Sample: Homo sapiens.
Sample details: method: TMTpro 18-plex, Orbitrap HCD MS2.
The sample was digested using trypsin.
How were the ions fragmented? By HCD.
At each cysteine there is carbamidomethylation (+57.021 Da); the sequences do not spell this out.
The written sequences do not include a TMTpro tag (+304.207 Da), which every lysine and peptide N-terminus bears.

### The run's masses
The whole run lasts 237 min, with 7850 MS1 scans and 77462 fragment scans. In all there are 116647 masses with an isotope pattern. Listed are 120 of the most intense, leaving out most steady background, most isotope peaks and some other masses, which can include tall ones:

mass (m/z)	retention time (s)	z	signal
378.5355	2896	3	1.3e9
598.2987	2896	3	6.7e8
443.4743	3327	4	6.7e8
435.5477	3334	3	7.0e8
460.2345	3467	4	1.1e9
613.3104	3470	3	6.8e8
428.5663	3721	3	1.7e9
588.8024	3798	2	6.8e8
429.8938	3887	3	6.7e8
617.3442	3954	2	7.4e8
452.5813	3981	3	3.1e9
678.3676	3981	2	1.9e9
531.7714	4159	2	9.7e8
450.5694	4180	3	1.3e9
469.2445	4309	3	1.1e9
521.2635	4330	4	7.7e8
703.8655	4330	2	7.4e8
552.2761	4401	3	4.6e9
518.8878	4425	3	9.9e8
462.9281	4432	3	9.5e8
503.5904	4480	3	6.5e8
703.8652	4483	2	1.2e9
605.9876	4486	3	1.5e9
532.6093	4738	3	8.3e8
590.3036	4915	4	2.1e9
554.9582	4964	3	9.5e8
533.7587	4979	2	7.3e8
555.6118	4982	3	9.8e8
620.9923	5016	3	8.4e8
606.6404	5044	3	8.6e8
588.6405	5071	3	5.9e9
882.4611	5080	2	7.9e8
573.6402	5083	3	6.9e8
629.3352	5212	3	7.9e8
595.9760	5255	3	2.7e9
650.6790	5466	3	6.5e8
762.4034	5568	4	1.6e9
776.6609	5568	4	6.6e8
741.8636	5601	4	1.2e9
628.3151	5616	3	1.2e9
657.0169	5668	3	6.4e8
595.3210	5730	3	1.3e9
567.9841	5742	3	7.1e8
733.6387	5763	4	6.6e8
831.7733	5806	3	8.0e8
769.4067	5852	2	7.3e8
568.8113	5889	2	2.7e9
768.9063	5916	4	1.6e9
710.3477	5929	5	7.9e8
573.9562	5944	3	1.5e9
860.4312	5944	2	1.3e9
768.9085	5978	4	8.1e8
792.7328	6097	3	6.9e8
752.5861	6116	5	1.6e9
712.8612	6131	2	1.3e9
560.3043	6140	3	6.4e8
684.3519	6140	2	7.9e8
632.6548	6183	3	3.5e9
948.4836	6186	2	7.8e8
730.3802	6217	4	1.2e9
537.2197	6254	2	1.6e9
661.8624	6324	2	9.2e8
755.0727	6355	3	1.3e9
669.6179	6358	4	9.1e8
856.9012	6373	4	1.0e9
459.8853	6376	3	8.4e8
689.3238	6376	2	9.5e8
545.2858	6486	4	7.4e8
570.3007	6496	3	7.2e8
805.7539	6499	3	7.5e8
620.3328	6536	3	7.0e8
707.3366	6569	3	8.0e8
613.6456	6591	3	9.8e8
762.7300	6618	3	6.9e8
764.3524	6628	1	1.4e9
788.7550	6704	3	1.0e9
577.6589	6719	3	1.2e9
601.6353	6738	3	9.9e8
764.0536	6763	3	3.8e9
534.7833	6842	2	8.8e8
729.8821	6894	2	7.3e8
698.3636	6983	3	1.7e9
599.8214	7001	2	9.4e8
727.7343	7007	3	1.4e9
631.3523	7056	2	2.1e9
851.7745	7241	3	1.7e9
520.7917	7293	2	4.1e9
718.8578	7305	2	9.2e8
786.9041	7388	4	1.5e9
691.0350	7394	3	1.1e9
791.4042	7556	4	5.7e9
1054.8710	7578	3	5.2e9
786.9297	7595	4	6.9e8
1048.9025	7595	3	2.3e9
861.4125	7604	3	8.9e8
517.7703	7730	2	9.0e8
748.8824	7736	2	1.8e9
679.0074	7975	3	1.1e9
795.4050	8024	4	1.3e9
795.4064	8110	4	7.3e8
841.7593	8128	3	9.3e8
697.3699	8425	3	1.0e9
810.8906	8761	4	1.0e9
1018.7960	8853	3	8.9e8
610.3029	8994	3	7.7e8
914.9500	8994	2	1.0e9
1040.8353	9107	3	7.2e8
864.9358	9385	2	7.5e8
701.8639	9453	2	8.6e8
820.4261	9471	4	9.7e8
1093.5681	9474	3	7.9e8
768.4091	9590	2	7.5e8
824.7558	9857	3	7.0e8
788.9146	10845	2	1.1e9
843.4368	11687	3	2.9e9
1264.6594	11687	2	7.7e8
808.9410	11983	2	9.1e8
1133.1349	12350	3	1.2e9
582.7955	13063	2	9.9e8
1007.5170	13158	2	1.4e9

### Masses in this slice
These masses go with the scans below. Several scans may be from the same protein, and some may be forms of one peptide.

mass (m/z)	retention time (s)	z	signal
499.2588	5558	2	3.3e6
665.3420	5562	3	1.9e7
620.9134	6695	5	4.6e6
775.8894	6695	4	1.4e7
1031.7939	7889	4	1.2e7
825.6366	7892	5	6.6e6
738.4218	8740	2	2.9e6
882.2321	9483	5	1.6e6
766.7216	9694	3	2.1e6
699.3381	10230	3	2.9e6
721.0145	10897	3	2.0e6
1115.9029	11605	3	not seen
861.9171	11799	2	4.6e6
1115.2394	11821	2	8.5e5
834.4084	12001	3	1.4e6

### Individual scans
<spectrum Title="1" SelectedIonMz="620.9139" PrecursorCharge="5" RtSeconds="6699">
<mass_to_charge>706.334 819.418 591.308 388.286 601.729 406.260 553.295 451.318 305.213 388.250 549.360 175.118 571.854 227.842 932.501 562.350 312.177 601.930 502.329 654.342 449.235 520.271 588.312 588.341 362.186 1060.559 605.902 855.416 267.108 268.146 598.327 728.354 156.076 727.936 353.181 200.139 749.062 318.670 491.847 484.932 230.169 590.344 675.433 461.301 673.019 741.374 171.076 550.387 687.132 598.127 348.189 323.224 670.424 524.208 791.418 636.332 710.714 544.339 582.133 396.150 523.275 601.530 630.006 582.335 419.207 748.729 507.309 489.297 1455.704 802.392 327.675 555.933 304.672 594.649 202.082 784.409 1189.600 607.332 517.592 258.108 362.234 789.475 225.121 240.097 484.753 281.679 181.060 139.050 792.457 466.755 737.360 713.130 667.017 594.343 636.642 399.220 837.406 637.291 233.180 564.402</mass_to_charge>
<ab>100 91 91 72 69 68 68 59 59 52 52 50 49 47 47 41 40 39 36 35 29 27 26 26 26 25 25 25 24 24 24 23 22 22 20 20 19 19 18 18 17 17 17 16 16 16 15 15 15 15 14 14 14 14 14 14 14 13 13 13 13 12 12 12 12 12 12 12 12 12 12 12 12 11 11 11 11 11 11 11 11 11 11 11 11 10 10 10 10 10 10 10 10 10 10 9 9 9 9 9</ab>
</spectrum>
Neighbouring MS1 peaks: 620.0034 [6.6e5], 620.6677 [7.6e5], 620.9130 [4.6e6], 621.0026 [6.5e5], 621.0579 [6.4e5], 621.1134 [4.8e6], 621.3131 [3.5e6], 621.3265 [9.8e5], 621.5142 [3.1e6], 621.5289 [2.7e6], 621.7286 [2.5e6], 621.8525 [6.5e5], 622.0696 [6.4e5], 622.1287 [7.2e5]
Assignments: 175.118 y1 +R | 312.177 y2 +H | 449.235 y3 +H | 225.121 y3^2 | 520.271 y4 +A | 591.308 y5 +A | 706.334 y6 +D | 819.418 y7 +L | 932.501 y8 +L | 466.755 y8^2 | 1060.559 y9 +Q | 1189.600 y10 +E | 406.260 b1 +T | 553.295 b2 +M(ox) | 654.342 b3 +T | 741.374 b4 +S | 855.416 b5 +N | 802.392 y7-NH3 | 737.360 y13-H3PO4^2 | 489.297 b2-CH4SO | 590.344 b3-CH4SO | 636.332 b3-H2O | 791.418 b5-CH4SO | 837.406 b5-H2O | 258.108 DAA internal | 675.433 LEK internal | 789.475 NLEK internal | 305.213 tag ion
Plausible peptides: {"TM(ox)TSNLEKS(ph)SQEQLLDAAHHR": 0.50, "TM(ox)TSNLEKSS(ph)QEQLLDAAHHR": 0.45}
Positional isomers that this scan does not fully resolve.
Protein: Bridge-like lipid transfer protein family member 1 (BLTP1, Q2LD37)

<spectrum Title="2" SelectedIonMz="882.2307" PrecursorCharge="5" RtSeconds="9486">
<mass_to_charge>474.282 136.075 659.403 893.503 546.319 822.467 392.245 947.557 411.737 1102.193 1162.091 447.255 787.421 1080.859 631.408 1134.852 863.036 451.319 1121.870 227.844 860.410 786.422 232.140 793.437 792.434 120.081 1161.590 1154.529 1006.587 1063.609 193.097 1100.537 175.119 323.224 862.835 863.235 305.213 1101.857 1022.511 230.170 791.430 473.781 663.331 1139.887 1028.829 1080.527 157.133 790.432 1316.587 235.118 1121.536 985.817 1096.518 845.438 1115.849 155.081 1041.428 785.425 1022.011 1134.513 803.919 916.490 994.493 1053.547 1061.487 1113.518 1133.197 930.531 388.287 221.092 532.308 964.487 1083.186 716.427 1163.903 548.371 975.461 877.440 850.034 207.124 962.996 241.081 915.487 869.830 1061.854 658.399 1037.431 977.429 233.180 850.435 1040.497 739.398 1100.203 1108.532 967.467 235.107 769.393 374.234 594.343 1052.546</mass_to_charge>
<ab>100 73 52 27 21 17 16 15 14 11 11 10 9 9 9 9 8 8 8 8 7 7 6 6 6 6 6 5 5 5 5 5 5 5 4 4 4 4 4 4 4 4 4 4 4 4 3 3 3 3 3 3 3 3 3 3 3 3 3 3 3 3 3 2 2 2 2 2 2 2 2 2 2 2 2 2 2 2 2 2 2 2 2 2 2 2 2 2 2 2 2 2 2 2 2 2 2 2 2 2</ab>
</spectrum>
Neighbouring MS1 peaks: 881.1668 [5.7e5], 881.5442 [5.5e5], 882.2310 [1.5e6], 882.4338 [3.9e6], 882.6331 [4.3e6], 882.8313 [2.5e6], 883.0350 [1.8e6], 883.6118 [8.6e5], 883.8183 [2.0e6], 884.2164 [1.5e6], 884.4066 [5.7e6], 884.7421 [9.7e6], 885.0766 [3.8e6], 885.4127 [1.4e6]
Assignments: 175.119 y1 +R | 232.140 y2 +G | 947.557 y6 | 474.282 y6^2 | 739.398 y11^2 | 803.919 y12^2 +E | 877.440 y13^2 +M(ox) | 994.493 y15^2 +PH | 663.331 y15^3 | 1134.513 y26^3 | 392.245 b1 +S | 546.319 b3 +PG | 659.403 b4 +L | 822.467 b5 +Y | 893.503 b6 +A | 1006.587 b7 +I | 1063.609 b8 +G | 1022.011 b15^2 | 1115.849 b26^3 | 930.531 y6-NH3 | 845.438 y13-CH4SO^2 | 1161.590 b18-H3PO4^2 | 631.408 a4 | 155.081 PG internal | 193.097 GY-CO internal | 207.124 PH-CO internal | 221.092 GY internal | 235.107 YA internal | 235.118 PH internal | 716.427 PGKE internal | 136.075 Y immonium | 305.213 tag ion | 1022.511 b15^2 isotope | 1134.852 y26^3 isotope | 1162.091 b18-H3PO4^2 isotope
Plausible peptides: {"SPGLYAIGYEECIERPLS(ph)PHM(ox)EQSSLDPGKEGR": 0.98}
Protein: Myb/SANT-like DNA-binding domain-containing protein 2 (MSANTD2, Q6P1R3)

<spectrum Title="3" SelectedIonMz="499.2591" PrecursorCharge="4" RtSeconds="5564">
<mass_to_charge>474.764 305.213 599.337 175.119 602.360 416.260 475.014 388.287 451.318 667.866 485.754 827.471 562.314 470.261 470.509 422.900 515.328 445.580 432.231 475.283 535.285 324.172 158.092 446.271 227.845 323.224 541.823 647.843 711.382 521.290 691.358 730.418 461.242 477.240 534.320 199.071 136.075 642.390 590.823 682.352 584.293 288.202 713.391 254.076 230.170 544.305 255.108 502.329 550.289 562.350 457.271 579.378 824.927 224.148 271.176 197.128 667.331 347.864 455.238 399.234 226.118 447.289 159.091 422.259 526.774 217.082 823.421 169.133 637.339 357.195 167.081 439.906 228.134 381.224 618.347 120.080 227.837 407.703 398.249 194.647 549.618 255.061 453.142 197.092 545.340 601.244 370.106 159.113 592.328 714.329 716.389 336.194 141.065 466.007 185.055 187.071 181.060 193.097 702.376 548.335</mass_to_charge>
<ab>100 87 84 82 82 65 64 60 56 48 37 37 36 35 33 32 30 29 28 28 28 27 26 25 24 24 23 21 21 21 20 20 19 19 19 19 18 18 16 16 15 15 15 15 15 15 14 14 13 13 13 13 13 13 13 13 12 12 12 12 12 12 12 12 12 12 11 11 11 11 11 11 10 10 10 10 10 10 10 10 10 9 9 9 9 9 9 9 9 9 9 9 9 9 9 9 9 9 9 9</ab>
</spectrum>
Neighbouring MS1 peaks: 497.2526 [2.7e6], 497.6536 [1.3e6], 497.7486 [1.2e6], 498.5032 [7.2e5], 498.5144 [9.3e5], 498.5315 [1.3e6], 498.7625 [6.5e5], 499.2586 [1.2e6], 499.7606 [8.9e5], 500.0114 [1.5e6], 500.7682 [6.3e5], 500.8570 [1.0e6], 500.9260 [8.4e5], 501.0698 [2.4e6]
Assignments: 175.119 y1 +R | 288.202 y2 +I | 416.260 y3 +Q | 515.328 y4 +V | 602.360 y5 +S | 730.418 y6 +Q | 827.471 y7 +P | 541.823 y9^2 +RV | 599.337 y10^2 +D | 667.866 y11^2 +H | 445.580 y11^3 | 711.382 y12^2 +S | 158.092 y1-NH3 | 271.176 y2-NH3 | 398.249 y3-H2O | 399.234 y3-NH3 | 713.391 y6-NH3 | 590.823 y10-NH3^2 | 702.376 y12-H2O^2 | 475.283 b2-H3PO4 | 562.314 b3-H3PO4 | 407.703 b5-H3PO4^2 | 485.754 b6-H3PO4^2 | 535.285 b7-H3PO4^2 | 647.843 b9-H3PO4^2 | 691.358 b10-H3PO4^2 | 474.764 precursor-H3PO4^4 | 169.133 VP-CO internal | 197.128 VP internal | 226.118 PQ internal | 228.134 VQ internal | 305.213 tag ion | 475.014 precursor-H3PO4^4 isotope
Plausible peptides: {"S(ph)TSHDRVPQSVQIR": 0.85, "ST(ph)SHDRVPQSVQIR": 0.10}
Positional isomers that this scan does not fully resolve.
Protein: Rho GTPase-activating protein 21 (ARHGAP21, Q5T5U3)

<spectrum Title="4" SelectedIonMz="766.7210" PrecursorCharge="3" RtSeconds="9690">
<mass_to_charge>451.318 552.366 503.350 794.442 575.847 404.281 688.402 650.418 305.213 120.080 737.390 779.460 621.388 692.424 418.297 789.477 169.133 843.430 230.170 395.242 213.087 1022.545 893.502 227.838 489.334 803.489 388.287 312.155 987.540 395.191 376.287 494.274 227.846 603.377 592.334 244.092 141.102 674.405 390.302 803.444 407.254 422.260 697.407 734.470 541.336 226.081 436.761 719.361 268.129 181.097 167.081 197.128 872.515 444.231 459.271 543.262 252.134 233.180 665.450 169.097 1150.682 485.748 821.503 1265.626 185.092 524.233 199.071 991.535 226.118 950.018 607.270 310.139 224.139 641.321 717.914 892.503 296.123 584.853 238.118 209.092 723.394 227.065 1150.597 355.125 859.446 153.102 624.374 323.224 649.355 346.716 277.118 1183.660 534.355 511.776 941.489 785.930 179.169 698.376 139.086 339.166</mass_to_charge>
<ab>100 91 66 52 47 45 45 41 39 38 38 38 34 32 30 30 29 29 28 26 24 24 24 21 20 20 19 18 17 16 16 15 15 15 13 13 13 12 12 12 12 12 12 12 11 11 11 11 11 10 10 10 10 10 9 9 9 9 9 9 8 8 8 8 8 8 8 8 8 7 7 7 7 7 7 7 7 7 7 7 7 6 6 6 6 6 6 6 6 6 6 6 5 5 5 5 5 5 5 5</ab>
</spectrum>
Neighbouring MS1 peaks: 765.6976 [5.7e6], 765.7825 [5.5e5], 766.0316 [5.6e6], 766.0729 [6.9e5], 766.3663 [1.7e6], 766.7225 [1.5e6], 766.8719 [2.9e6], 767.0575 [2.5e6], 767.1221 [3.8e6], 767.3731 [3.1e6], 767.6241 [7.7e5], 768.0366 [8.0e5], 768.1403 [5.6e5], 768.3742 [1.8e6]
Assignments: 451.318 y1 +K | 552.366 y2 +T | 665.450 y3 +L | 404.281 b1 +V | 503.350 b2 +V | 650.418 b3 +F | 779.460 b4 +E | 893.502 b5 +N | 1022.545 b6 +E | 1150.597 b7 +Q | 1265.626 b8 +D | 534.355 y2-H2O | 734.470 y4-H3PO4 | 821.503 y5-H3PO4 | 376.287 a1 | 120.080 F immonium | 305.213 tag ion
Plausible peptides: {"VVFENEQDNSS(ph)LTK": 0.75, "VVFENEQDNS(ph)SLTK": 0.20}
Positional isomers that this scan does not fully resolve.
Protein: Bridge-like lipid transfer protein family member 1 (BLTP1, Q2LD37)

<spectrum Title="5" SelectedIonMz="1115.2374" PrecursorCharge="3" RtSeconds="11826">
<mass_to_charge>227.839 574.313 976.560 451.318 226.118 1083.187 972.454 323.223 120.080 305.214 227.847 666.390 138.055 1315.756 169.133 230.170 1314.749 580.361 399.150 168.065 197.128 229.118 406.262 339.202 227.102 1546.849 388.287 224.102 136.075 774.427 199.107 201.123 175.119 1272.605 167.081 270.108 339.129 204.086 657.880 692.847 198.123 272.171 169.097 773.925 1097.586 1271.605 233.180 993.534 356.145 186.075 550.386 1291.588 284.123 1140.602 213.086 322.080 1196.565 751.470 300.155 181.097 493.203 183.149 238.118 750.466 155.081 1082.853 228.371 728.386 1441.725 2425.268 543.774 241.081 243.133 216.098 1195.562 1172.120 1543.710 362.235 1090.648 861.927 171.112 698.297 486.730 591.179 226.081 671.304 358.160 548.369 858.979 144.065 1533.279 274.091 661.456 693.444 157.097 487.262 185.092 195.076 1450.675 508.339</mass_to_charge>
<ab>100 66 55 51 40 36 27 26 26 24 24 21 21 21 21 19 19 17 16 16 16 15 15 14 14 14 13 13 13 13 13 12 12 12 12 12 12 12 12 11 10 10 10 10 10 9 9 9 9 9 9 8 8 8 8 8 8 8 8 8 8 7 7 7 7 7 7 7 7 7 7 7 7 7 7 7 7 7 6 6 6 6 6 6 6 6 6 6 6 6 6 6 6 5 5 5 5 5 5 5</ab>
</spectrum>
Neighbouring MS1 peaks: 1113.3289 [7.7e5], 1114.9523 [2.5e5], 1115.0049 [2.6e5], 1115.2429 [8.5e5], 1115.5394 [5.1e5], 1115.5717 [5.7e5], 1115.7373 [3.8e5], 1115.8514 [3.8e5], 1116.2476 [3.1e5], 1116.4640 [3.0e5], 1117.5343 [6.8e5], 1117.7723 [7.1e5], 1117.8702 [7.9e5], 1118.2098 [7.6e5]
Assignments: 451.318 y1 +K | 580.361 y2 +E | 693.444 y3 +L | 750.466 y4 +G | 976.560 y6 +PE | 1314.749 y9 +PQL | 657.880 y9^2 | 406.262 b1 +T | 1195.562 b8-H2O | 120.080 F immonium | 305.214 tag ion | 1196.565 b8-H2O isotope | 1315.756 y9 isotope
Plausible peptides: {"TPTS(ph)VNQTPVETNEFPQLPEGLEK": 0.45, "TPTSVNQT(ph)PVETNEFPQLPEGLEK": 0.25, "TPT(ph)SVNQTPVETNEFPQLPEGLEK": 0.15}
Positional isomers that this scan does not fully resolve.
Protein: Bridge-like lipid transfer protein family member 1 (BLTP1, Q2LD37)

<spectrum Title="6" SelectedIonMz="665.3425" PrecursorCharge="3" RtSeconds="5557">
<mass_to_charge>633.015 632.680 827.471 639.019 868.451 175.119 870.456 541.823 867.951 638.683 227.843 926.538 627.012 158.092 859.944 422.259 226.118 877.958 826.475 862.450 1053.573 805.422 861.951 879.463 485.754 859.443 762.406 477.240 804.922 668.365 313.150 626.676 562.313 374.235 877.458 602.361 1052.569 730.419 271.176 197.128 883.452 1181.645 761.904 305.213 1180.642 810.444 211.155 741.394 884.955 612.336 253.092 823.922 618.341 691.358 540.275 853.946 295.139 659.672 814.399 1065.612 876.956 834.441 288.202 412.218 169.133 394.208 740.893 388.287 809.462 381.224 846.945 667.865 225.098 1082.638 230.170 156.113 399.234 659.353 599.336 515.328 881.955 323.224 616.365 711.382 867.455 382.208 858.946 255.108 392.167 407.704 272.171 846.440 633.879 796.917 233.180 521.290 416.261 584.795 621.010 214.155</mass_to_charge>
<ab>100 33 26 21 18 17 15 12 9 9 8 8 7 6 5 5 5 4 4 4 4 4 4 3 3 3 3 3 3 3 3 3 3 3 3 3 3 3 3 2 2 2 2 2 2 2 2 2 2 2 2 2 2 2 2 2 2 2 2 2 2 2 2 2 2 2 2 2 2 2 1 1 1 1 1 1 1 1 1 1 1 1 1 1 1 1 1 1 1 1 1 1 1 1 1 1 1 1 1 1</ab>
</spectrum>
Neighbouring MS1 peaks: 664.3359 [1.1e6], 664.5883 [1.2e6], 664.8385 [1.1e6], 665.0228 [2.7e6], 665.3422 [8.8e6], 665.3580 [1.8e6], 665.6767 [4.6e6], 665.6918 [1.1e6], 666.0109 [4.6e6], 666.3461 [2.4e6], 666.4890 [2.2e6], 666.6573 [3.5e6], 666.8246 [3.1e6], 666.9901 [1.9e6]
Same neutral mass as scan 3, at another charge and at about the same time. Shared peaks include scan 3's y4, y5, y6, y7, y9^2, y10^2, y11^2 and y12^2.
Assignments: 175.119 y1 +R | 288.202 y2 +I | 416.261 y3 +Q | 515.328 y4 +V | 602.361 y5 +S | 730.419 y6 +Q | 827.471 y7 +P | 926.538 y8 +V | 1082.638 y9 +R | 541.823 y9^2 | 599.336 y10^2 +D | 667.865 y11^2 +H | 711.382 y12^2 +S | 761.904 y13^2 +T | 158.092 y1-NH3 | 271.176 y2-NH3 | 399.234 y3-NH3 | 809.462 y7-H2O | 810.444 y7-NH3 | 1065.612 y9-NH3 | 1180.642 y10-NH3 | 659.353 y11-NH3^2 | 562.313 b3-H3PO4 | 814.399 b5-H3PO4 | 407.704 b5-H3PO4^2 | 485.754 b6-H3PO4^2 | 691.358 b10-H3PO4^2 | 740.893 b11-H3PO4^2 | 804.922 b12-H3PO4^2 | 632.680 precursor-H3PO4^3 | 295.139 PQS-H2O internal | 313.150 PQS internal | 412.218 VPQS internal | 540.275 PQSVQ internal | 305.213 tag ion | 741.394 b11-H3PO4^2 isotope | 762.406 y13^2 isotope | 805.422 b12-H3PO4^2 isotope | 1181.645 y10-NH3 isotope
Plausible peptides: {"S(ph)TSHDRVPQSVQIR": 0.95}
Protein: Rho GTPase-activating protein 21 (ARHGAP21, Q5T5U3)

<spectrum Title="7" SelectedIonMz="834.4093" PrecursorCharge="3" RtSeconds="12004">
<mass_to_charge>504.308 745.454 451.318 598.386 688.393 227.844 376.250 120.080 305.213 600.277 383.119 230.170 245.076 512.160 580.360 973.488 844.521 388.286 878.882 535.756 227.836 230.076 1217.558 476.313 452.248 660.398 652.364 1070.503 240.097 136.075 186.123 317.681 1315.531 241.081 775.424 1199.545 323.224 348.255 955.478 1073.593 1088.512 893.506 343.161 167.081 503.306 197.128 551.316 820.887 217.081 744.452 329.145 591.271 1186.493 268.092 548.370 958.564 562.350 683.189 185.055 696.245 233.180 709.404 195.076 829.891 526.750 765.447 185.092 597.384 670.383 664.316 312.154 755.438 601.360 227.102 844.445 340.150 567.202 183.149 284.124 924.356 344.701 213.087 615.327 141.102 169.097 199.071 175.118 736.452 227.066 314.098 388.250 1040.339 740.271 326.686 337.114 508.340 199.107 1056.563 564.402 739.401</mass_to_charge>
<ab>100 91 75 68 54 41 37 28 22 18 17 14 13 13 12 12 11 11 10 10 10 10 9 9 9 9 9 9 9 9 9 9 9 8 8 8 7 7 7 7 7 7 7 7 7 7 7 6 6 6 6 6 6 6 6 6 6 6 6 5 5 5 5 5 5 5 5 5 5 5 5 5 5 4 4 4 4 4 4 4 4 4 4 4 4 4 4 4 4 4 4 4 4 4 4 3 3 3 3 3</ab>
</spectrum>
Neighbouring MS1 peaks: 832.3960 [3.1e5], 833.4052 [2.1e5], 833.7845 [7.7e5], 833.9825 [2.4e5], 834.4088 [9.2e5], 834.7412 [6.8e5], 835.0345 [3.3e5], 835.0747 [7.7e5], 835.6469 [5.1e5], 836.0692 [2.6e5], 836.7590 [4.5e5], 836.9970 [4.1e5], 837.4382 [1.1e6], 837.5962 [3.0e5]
Assignments: 451.318 y1 +K | 598.386 y2 +F | 745.454 y3 +F | 844.521 y4 +V | 958.564 y5 +N | 1073.593 y6 +D | 376.250 b1 +A | 504.308 b2 +Q | 601.360 b3 +P | 688.393 b4 +S | 775.424 b5 +S | 1186.493 b8 +S(ph)ED | 1315.531 b9 +E | 1056.563 y6-NH3 | 670.383 b4-H2O | 844.445 b6-H3PO4 | 973.488 b7-H3PO4 | 1088.512 b8-H3PO4 | 1217.558 b9-H3PO4 | 348.255 a1 | 476.313 a2 | 660.398 a4 | 167.081 PS-H2O internal | 185.092 PS internal | 217.081 ED-CO internal | 227.066 ED-H2O internal | 230.076 DN internal | 245.076 ED internal | 329.145 DNV internal | 343.161 LDN internal | 683.189 PSSS(ph)ED internal | 120.080 F immonium | 305.213 tag ion
Plausible peptides: {"AQPSSS(ph)EDELDNVFFK": 0.95}
Protein: Rho GTPase-activating protein 21 (ARHGAP21, Q5T5U3)

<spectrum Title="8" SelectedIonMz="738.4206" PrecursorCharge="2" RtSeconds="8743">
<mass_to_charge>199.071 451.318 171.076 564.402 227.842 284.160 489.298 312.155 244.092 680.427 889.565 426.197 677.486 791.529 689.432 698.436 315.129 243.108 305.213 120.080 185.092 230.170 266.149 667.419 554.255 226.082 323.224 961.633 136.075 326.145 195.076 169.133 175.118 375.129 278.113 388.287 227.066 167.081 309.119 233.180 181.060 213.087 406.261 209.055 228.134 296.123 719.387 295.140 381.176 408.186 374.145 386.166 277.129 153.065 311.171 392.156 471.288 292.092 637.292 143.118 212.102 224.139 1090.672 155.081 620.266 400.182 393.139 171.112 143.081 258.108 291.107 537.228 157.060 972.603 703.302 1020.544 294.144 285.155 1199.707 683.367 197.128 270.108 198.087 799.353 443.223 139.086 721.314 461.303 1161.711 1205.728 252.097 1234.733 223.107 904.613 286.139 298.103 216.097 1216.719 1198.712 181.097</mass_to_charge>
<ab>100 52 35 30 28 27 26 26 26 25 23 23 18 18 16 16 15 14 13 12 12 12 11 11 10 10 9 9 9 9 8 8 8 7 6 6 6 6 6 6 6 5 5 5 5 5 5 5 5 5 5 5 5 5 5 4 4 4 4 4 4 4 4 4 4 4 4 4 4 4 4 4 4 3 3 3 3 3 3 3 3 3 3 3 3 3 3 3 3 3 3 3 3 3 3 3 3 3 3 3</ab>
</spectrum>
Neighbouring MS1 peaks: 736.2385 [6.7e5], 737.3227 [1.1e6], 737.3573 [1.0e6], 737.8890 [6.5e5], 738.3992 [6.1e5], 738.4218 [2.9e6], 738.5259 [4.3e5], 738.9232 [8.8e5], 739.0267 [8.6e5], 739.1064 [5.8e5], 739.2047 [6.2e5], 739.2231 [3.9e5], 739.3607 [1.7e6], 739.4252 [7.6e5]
Assignments: 451.318 y1 +K | 564.402 y2 +I | 677.486 y3 +L | 889.565 y5 +PD | 406.261 b1 +T | 799.353 b4 +T(ph)PD | 972.603 y6-H3PO4 | 489.298 b2-H3PO4 | 689.432 precursor-H3PO4^2 | 305.213 tag ion
Plausible peptides: {"TT(ph)PDLIK": 0.65, "TT(ph)PDIIK": 0.35}
The I/L forms fit the peaks equally well.
Protein: Bridge-like lipid transfer protein family member 1 (BLTP1, Q2LD37) (or a close relative)

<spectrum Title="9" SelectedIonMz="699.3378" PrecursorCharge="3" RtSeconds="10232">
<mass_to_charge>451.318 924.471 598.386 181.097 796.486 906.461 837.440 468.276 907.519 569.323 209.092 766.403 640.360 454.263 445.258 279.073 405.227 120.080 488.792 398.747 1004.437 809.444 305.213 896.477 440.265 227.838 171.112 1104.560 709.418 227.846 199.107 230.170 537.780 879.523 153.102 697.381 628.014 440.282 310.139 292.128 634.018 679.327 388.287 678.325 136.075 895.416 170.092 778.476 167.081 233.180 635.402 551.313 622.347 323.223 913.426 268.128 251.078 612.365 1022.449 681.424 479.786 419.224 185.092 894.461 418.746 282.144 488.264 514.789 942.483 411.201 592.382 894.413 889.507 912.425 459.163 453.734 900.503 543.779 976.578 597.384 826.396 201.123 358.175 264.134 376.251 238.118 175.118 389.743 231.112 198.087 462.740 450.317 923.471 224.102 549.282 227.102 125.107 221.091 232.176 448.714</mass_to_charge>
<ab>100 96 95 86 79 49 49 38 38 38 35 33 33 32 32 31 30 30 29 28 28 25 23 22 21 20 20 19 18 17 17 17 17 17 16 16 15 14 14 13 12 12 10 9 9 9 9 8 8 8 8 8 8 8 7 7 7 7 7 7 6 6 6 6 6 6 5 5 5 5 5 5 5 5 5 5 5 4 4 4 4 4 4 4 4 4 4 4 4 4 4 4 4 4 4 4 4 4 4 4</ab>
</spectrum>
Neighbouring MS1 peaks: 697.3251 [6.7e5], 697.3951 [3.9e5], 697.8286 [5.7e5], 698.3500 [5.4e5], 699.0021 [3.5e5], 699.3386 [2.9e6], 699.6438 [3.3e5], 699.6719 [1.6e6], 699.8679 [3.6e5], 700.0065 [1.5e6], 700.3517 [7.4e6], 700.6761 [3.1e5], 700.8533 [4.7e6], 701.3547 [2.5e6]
Assignments: 451.318 y1 +K | 598.386 y2 +F | 796.486 y4 +PT | 398.747 y4^2 | 537.780 y6^2 +PT(ph) | 468.276 b1 +Y | 569.323 b2 +T | 640.360 b3 +A | 697.381 b4 +G | 1022.449 b7 +S(ph)AS | 681.424 y3-H2O | 778.476 y4-H2O | 389.743 y4-H2O^2 | 879.523 y5-H3PO4 | 440.265 y5-H3PO4^2 | 976.578 y6-H3PO4 | 488.792 y6-H3PO4^2 | 551.313 b2-H2O | 622.347 b3-H2O | 766.403 b5-H3PO4 | 837.440 b6-H3PO4 | 924.471 b7-H3PO4 | 1004.437 b7-H2O | 440.282 a1 | 612.365 a3 | 167.081 SP-H2O internal | 171.112 PT-CO internal | 181.097 PT-H2O internal | 185.092 SP internal | 199.107 PT internal | 251.078 PT(ph)-CO internal | 279.073 PT(ph) internal | 120.080 F immonium | 136.075 Y immonium | 305.213 tag ion
Plausible peptides: {"YTAGS(ph)ASPT(ph)PTFK": 0.99}
Protein: Bridge-like lipid transfer protein family member 1 (BLTP1, Q2LD37)

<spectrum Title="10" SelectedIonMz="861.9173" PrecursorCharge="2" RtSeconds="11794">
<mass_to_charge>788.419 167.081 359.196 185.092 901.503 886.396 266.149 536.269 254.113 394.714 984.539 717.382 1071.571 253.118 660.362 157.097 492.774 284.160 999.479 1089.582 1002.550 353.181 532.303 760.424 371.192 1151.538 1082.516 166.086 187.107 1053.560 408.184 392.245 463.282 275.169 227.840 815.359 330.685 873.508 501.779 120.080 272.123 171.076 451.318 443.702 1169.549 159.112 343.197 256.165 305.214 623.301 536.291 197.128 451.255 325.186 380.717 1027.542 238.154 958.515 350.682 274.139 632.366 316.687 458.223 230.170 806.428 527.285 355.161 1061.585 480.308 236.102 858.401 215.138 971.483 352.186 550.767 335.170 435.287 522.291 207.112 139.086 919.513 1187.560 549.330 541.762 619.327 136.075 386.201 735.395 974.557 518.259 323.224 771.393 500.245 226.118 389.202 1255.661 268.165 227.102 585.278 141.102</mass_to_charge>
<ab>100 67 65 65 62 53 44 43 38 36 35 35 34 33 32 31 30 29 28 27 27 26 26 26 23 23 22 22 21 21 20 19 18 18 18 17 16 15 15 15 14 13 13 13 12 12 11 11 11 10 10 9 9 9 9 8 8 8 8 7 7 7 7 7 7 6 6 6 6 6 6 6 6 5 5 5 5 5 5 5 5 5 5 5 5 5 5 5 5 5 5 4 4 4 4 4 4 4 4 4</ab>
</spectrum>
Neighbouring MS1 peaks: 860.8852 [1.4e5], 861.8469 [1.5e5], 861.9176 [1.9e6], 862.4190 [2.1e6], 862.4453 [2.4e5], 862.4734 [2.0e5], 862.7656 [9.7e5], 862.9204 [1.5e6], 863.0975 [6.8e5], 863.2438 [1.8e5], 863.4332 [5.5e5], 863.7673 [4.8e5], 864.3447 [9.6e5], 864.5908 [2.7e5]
Assignments: 166.086 y1 +F | 253.118 y2 +S | 352.186 y3 +V | 536.269 y5 +PS | 623.301 y6 +S | 392.245 b1 +S | 463.282 b2 +A | 815.359 b5 +S(ph)QG | 886.396 b6 +A | 999.479 b7 +L | 1187.560 b9 +TS | 518.259 y5-H2O | 532.303 b3-H3PO4 | 660.362 b4-H3PO4 | 717.382 b5-H3PO4 | 788.419 b6-H3PO4 | 901.503 b7-H3PO4 | 1002.550 b8-H3PO4 | 1082.516 b8-H2O | 1089.582 b9-H3PO4 | 1169.549 b9-H2O | 435.287 a2 | 858.401 a6 | 971.483 a7 | 254.113 SPS-H2O internal | 266.149 PSV-H2O internal | 272.123 SPS internal | 274.139 SVS internal | 284.160 PSV internal | 343.197 GALT internal | 371.192 SPSV internal | 120.080 F immonium | 305.214 tag ion
Plausible peptides: {"SAS(ph)QGALTSPSVSF": 0.99}
Protein: Rho GTPase-activating protein 21 (ARHGAP21, Q5T5U3)

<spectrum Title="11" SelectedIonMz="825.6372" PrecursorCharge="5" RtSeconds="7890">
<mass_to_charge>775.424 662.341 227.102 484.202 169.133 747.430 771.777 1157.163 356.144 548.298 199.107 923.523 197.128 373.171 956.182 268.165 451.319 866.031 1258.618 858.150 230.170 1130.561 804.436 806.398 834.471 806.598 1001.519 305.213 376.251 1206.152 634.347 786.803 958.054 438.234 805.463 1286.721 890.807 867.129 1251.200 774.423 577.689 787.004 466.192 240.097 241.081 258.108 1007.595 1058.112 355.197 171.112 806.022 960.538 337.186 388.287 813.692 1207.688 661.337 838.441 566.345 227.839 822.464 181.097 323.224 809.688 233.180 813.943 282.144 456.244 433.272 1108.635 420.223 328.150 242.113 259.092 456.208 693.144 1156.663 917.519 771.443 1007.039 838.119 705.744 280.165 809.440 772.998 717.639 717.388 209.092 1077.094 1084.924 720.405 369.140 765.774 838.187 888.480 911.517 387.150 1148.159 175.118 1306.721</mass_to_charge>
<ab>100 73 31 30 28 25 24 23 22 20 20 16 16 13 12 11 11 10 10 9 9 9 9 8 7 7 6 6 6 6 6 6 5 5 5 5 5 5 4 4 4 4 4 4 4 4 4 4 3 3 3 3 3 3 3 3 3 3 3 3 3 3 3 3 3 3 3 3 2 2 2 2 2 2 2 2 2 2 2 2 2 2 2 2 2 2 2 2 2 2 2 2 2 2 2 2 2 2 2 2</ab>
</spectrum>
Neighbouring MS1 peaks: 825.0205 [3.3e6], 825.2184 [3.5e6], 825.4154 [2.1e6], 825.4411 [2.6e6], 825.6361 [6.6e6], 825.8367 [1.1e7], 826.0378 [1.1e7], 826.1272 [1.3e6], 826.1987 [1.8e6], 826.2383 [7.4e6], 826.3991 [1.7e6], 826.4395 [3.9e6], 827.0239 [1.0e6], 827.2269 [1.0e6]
Assignments: 451.319 y1 +K | 566.345 y2 +D | 772.998 y5^2 +NKK | 866.031 y7^2 +GE | 577.689 y7^3 | 1007.039 y9^2 +S(ph)D | 1206.152 y13^2 | 804.436 y13^3 | 838.119 y14^3 +T | 867.129 y15^3 +S | 890.807 y16^3 +A | 956.182 y18^3 +PV | 376.251 b1 +A | 433.272 b2 +G | 548.298 b3 +D | 662.341 b4 +N | 775.424 b5 +I | 1001.519 b7 +PE | 1130.561 b8 +E | 1258.618 b9 +Q | 958.054 y9-H3PO4^2 | 1007.595 y10-H3PO4^2 | 1058.112 y11-H3PO4^2 | 1108.635 y12-H3PO4^2 | 1157.163 y13-H3PO4^2 | 1207.688 y14-H3PO4^2 | 1251.200 y15-H3PO4^2 | 1286.721 y16-H3PO4^2 | 634.347 a4 | 747.430 a5 | 169.133 PV-CO internal | 171.112 VA internal | 181.097 TP-H2O internal | 197.128 PV internal | 199.107 TP internal | 209.092 PE-H2O internal | 227.102 PE internal | 240.097 EQ-H2O internal | 241.081 EE-H2O internal | 258.108 EQ internal | 259.092 EE internal | 268.165 PVA internal | 355.197 PVAS internal | 356.144 PEE internal | 369.140 EEQ-H2O internal | 387.150 EEQ internal | 456.244 PVAST internal | 484.202 PEEQ internal | 305.213 tag ion
Plausible peptides: {"AGDNIPEEQPVASTPTTVS(ph)DGENKKDK": 0.98}
Protein: Thioredoxin-related transmembrane protein 2 (TMX2, Q9Y320)

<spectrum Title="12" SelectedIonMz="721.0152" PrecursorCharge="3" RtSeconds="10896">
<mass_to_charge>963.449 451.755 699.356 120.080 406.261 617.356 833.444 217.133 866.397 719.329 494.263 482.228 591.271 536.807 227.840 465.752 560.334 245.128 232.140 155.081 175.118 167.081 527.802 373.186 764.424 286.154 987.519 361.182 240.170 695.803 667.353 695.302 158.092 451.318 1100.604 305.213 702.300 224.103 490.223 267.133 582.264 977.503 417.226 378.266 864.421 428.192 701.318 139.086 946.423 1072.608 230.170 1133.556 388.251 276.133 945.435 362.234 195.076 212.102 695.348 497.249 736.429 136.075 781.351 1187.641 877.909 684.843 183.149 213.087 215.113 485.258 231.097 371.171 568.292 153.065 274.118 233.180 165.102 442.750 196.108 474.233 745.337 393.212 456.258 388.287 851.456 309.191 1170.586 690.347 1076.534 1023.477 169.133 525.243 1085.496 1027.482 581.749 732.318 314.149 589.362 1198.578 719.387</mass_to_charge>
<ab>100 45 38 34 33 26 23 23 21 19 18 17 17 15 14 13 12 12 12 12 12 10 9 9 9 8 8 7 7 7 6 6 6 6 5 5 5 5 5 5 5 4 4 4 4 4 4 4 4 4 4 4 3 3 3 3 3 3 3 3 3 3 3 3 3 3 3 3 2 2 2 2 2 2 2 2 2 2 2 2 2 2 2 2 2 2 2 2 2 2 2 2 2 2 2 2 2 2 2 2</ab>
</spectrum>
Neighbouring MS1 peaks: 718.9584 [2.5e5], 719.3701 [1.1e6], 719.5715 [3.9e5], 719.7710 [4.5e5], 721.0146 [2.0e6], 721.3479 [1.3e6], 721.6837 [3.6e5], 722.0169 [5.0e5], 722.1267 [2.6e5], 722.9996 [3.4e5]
Assignments: 175.118 y1 +R | 232.140 y2 +G | 361.182 y3 +E | 490.223 y4 +E | 591.271 y5 +T | 719.329 y6 +Q | 866.397 y7 +F | 963.449 y8 +P | 482.228 y8^2 | 1076.534 y9 +I | 1133.556 y10 +G | 406.261 b1 +T | 560.334 b3 +PG | 617.356 b4 +G | 764.424 b5 +F | 1085.496 b8 +S(ph)PG | 1198.578 b9 +I | 158.092 y1-NH3 | 215.113 y2-NH3 | 701.318 y6-H2O | 702.300 y6-NH3 | 945.435 y8-H2O | 946.423 y8-NH3 | 833.444 b6-H3PO4 | 987.519 b8-H3PO4 | 1100.604 b9-H3PO4 | 378.266 a1 | 589.362 a4 | 736.429 a5 | 1170.586 a9 | 155.081 PG internal | 212.102 PGG internal | 213.087 TE-H2O internal | 217.133 PF-CO internal | 231.097 TE internal | 245.128 PF internal | 276.133 FQ internal | 373.186 PFQ internal | 474.233 PFQT internal | 732.318 PFQTEE internal | 120.080 F immonium | 305.213 tag ion
Plausible peptides: {"TPGGFS(ph)PGIPFQTEEGR": 0.99}
Protein: Bridge-like lipid transfer protein family member 1 (BLTP1, Q2LD37)

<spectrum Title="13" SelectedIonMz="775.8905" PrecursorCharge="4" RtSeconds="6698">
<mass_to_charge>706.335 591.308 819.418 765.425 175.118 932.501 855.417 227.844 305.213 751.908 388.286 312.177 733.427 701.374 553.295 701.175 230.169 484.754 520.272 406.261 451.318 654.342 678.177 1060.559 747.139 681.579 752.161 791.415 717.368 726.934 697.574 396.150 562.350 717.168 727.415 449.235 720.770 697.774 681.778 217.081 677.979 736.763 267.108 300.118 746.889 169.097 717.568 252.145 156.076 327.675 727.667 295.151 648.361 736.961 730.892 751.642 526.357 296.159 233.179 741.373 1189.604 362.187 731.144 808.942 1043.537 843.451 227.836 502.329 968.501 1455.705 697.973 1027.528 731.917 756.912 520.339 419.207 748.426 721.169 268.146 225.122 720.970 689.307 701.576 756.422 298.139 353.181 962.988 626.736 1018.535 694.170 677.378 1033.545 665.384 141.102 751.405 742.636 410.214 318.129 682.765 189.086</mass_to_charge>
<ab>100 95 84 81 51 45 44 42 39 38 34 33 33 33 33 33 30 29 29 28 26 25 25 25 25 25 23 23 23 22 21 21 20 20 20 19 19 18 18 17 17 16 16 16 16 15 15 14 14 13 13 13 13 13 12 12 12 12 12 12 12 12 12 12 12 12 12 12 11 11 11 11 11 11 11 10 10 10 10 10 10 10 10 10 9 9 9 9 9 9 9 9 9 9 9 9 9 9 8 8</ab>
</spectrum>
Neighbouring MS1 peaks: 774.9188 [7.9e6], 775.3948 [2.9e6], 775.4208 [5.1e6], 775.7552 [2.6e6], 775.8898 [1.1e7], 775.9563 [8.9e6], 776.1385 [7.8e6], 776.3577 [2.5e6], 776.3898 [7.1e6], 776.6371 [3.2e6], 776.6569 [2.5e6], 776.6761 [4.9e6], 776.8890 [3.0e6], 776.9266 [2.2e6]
Assignments: 175.118 y1 +R | 312.177 y2 +H | 449.235 y3 +H | 225.122 y3^2 | 520.272 y4 +A | 591.308 y5 +A | 296.159 y5^2 | 706.335 y6 +D | 819.418 y7 +L | 410.214 y7^2 | 932.501 y8 +L | 1060.559 y9 +Q | 1189.604 y10 +E | 406.261 b1 +T | 553.295 b2 +M(ox) | 654.342 b3 +T | 741.373 b4 +S | 855.417 b5 +N | 968.501 b6 +L | 765.425 b8^2 +EK | 808.942 b9^2 +S | 295.151 y2-NH3 | 689.307 y6-NH3 | 1043.537 y9-NH3 | 677.378 b4-CH4SO | 791.415 b5-CH4SO | 1033.545 b7-CH4SO | 756.422 b8-H2O^2 | 756.912 b8-NH3^2 | 843.451 b10-H3PO4^2 | 189.086 TS internal | 502.329 KS-H2O internal | 520.339 KS internal | 562.350 EK internal | 305.213 tag ion
Plausible peptides: {"TM(ox)TSNLEKSS(ph)QEQLLDAAHHR": 0.85, "TM(ox)TSNLEKS(ph)SQEQLLDAAHHR": 0.15}
Positional isomers that this scan does not fully resolve.
Protein: Bridge-like lipid transfer protein family member 1 (BLTP1, Q2LD37)

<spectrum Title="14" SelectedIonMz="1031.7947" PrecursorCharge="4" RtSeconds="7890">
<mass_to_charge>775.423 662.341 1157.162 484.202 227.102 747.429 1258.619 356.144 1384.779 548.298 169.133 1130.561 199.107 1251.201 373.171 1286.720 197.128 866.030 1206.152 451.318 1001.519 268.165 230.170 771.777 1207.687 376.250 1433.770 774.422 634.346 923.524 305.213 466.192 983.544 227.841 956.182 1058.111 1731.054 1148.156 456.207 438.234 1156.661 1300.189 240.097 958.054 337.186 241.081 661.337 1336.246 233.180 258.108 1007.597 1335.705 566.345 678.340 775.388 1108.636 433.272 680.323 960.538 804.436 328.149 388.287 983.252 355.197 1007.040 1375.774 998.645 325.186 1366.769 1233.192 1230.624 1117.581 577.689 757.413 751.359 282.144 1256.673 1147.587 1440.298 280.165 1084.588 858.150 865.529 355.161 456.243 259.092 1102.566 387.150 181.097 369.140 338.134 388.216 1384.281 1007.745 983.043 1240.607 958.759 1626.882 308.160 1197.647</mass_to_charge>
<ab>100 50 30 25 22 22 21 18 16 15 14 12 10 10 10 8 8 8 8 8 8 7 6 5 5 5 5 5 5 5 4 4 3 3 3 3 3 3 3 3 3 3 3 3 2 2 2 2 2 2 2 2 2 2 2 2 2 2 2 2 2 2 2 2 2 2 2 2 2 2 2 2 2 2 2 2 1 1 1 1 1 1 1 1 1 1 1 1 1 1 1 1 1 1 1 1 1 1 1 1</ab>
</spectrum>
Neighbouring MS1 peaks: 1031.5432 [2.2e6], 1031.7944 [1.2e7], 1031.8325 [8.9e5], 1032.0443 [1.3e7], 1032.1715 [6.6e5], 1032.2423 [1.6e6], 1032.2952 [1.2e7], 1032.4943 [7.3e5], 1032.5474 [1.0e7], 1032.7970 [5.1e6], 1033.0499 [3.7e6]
The same neutral mass as scan 11, in a different charge state and at about the same time. The peaks in common include scan 11's y1, y2, y7^2, y7^3, y9^2, y13^2, y13^3 and y18^3.
Assignments: 451.318 y1 +K | 566.345 y2 +D | 998.645 y3 +K | 1731.054 y7 | 866.030 y7^2 | 577.689 y7^3 | 1007.040 y9^2 +S(ph)D | 1206.152 y13^2 | 804.436 y13^3 | 1256.673 y14^2 +T | 1300.189 y15^2 +S | 1335.705 y16^2 +A | 1433.770 y18^2 +PV | 956.182 y18^3 | 376.250 b1 +A | 433.272 b2 +G | 548.298 b3 +D | 662.341 b4 +N | 775.423 b5 +I | 1001.519 b7 +PE | 1130.561 b8 +E | 1258.619 b9 +Q | 958.054 y9-H3PO4^2 | 1007.597 y10-H3PO4^2 | 1058.111 y11-H3PO4^2 | 1108.636 y12-H3PO4^2 | 1157.162 y13-H3PO4^2 | 1197.647 y13-NH3^2 | 1207.687 y14-H3PO4^2 | 1251.201 y15-H3PO4^2 | 1286.720 y16-H3PO4^2 | 1336.246 y17-H3PO4^2 | 1384.779 y18-H3PO4^2 | 757.413 b5-H2O | 1240.607 b9-H2O | 634.346 a4 | 747.429 a5 | 1102.566 a8 | 1230.624 a9 | 169.133 PV-CO internal | 181.097 TP-H2O internal | 197.128 PV internal | 199.107 TP internal | 227.102 PE internal | 240.097 EQ-H2O internal | 241.081 EE-H2O internal | 258.108 EQ internal | 259.092 EE internal | 268.165 PVA internal | 325.186 NIP internal | 338.134 PEE-H2O internal | 355.161 EQP internal | 355.197 PVAS internal | 356.144 PEE internal | 369.140 EEQ-H2O internal | 387.150 EEQ internal | 456.243 PVAST internal | 484.202 PEEQ internal | 680.323 PEEQPV internal | 305.213 tag ion
Plausible peptides: {"AGDNIPEEQPVASTPTTVS(ph)DGENKKDK": 0.98}
Protein: Thioredoxin-related transmembrane protein 2 (TMX2, Q9Y320)

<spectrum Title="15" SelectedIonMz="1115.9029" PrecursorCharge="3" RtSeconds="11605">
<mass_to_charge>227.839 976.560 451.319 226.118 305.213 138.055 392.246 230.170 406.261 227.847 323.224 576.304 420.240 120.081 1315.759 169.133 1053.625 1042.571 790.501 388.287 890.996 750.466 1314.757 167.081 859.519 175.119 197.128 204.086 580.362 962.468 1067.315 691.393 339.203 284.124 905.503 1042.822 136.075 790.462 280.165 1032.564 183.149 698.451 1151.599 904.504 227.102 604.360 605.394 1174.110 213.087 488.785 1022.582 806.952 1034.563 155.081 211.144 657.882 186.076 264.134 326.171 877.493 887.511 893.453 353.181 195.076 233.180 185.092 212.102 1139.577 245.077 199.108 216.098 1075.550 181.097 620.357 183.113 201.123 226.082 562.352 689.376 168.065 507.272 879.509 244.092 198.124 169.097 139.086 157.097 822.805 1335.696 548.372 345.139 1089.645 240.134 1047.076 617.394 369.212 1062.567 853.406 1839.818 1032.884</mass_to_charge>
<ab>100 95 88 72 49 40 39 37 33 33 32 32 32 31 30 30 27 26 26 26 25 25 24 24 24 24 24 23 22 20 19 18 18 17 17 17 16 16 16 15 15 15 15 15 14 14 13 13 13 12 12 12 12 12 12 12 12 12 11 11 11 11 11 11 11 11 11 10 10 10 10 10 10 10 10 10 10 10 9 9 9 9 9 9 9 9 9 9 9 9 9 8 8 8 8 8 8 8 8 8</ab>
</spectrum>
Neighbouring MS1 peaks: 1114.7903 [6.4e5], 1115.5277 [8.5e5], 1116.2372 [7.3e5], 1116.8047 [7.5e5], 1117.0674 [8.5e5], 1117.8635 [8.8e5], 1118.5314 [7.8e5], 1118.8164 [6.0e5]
Assignments: 451.319 y1 +K | 580.362 y2 +E | 750.466 y4 +GL | 879.509 y5 +E | 976.560 y6 +P | 488.785 y6^2 | 1089.645 y7 +L | 1314.757 y9 +PQ | 657.882 y9^2 | 406.261 b1 +T | 604.360 b3 +PT | 691.393 b4 +S | 790.462 b5 +V | 904.504 b6 +N | 1032.564 b7 +Q | 562.352 y2-H2O | 284.124 PEG internal | 326.171 PVE internal | 339.203 PQL internal | 345.139 ETN internal | 120.081 F immonium | 305.213 tag ion | 905.503 b6 isotope | 1315.759 y9 isotope
Plausible peptides: {"TPTSVNQT(ph)PVETNEFPQLPEGLEK picked at isotope +2": 0.80, "TPTSVNQT(ph)PVETN(deam)EFPQLPEGLEK picked at isotope +1": 0.15}
The extra dalton could be deamidation or an isotope peak.
Protein: Bridge-like lipid transfer protein family member 1 (BLTP1, Q2LD37)

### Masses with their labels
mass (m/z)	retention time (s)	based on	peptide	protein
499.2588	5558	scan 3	S(ph)TSHDRVPQSVQIR (site uncertain)	ARHGAP21
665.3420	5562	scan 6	S(ph)TSHDRVPQSVQIR	ARHGAP21
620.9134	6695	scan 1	TM(ox)TSNLEKS(ph)SQEQLLDAAHHR (site uncertain)	BLTP1
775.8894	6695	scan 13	TM(ox)TSNLEKSS(ph)QEQLLDAAHHR (site uncertain)	BLTP1
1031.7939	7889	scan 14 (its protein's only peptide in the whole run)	AGDNIPEEQPVASTPTTVS(ph)DGENKKDK	TMX2 (rests on one peptide)
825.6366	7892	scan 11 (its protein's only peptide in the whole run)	AGDNIPEEQPVASTPTTVS(ph)DGENKKDK	TMX2 (rests on one peptide)
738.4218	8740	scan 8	TT(ph)PDLIK (I or L uncertain)	BLTP1 (or a close relative)
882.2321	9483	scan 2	SPGLYAIGYEECIERPLS(ph)PHM(ox)EQSSLDPGKEGR	MSANTD2
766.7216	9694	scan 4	VVFENEQDNSS(ph)LTK (site uncertain)	BLTP1
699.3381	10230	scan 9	YTAGS(ph)ASPT(ph)PTFK	BLTP1
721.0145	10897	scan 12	TPGGFS(ph)PGIPFQTEEGR	BLTP1
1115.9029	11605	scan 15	TPTSVNQT(ph)PVETNEFPQLPEGLEK picked at isotope +2 (uncertain)	BLTP1
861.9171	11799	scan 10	SAS(ph)QGALTSPSVSF	ARHGAP21
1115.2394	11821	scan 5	TPTS(ph)VNQTPVETNEFPQLPEGLEK (site uncertain)	BLTP1
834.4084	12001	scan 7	AQPSSS(ph)EDELDNVFFK	ARHGAP21

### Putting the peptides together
- Scans 1, 4, 5, 8, 9, 12, 13 and 15: 6 peptides of Bridge-like lipid transfer protein family member 1 (BLTP1, Q2LD37). These scans cover residues 2597-2609, 2745-2758, 2950-2973, 3701-3717, 4565-4571 and 4604-4624 of its 5005 residues. 1 of the peptides could also come from a close relative.
- Scans 3, 6, 7 and 10: 3 peptides of Rho GTPase-activating protein 21 (ARHGAP21, Q5T5U3). These scans cover residues 441-454, 475-488 and 1428-1443 of its 1958 residues.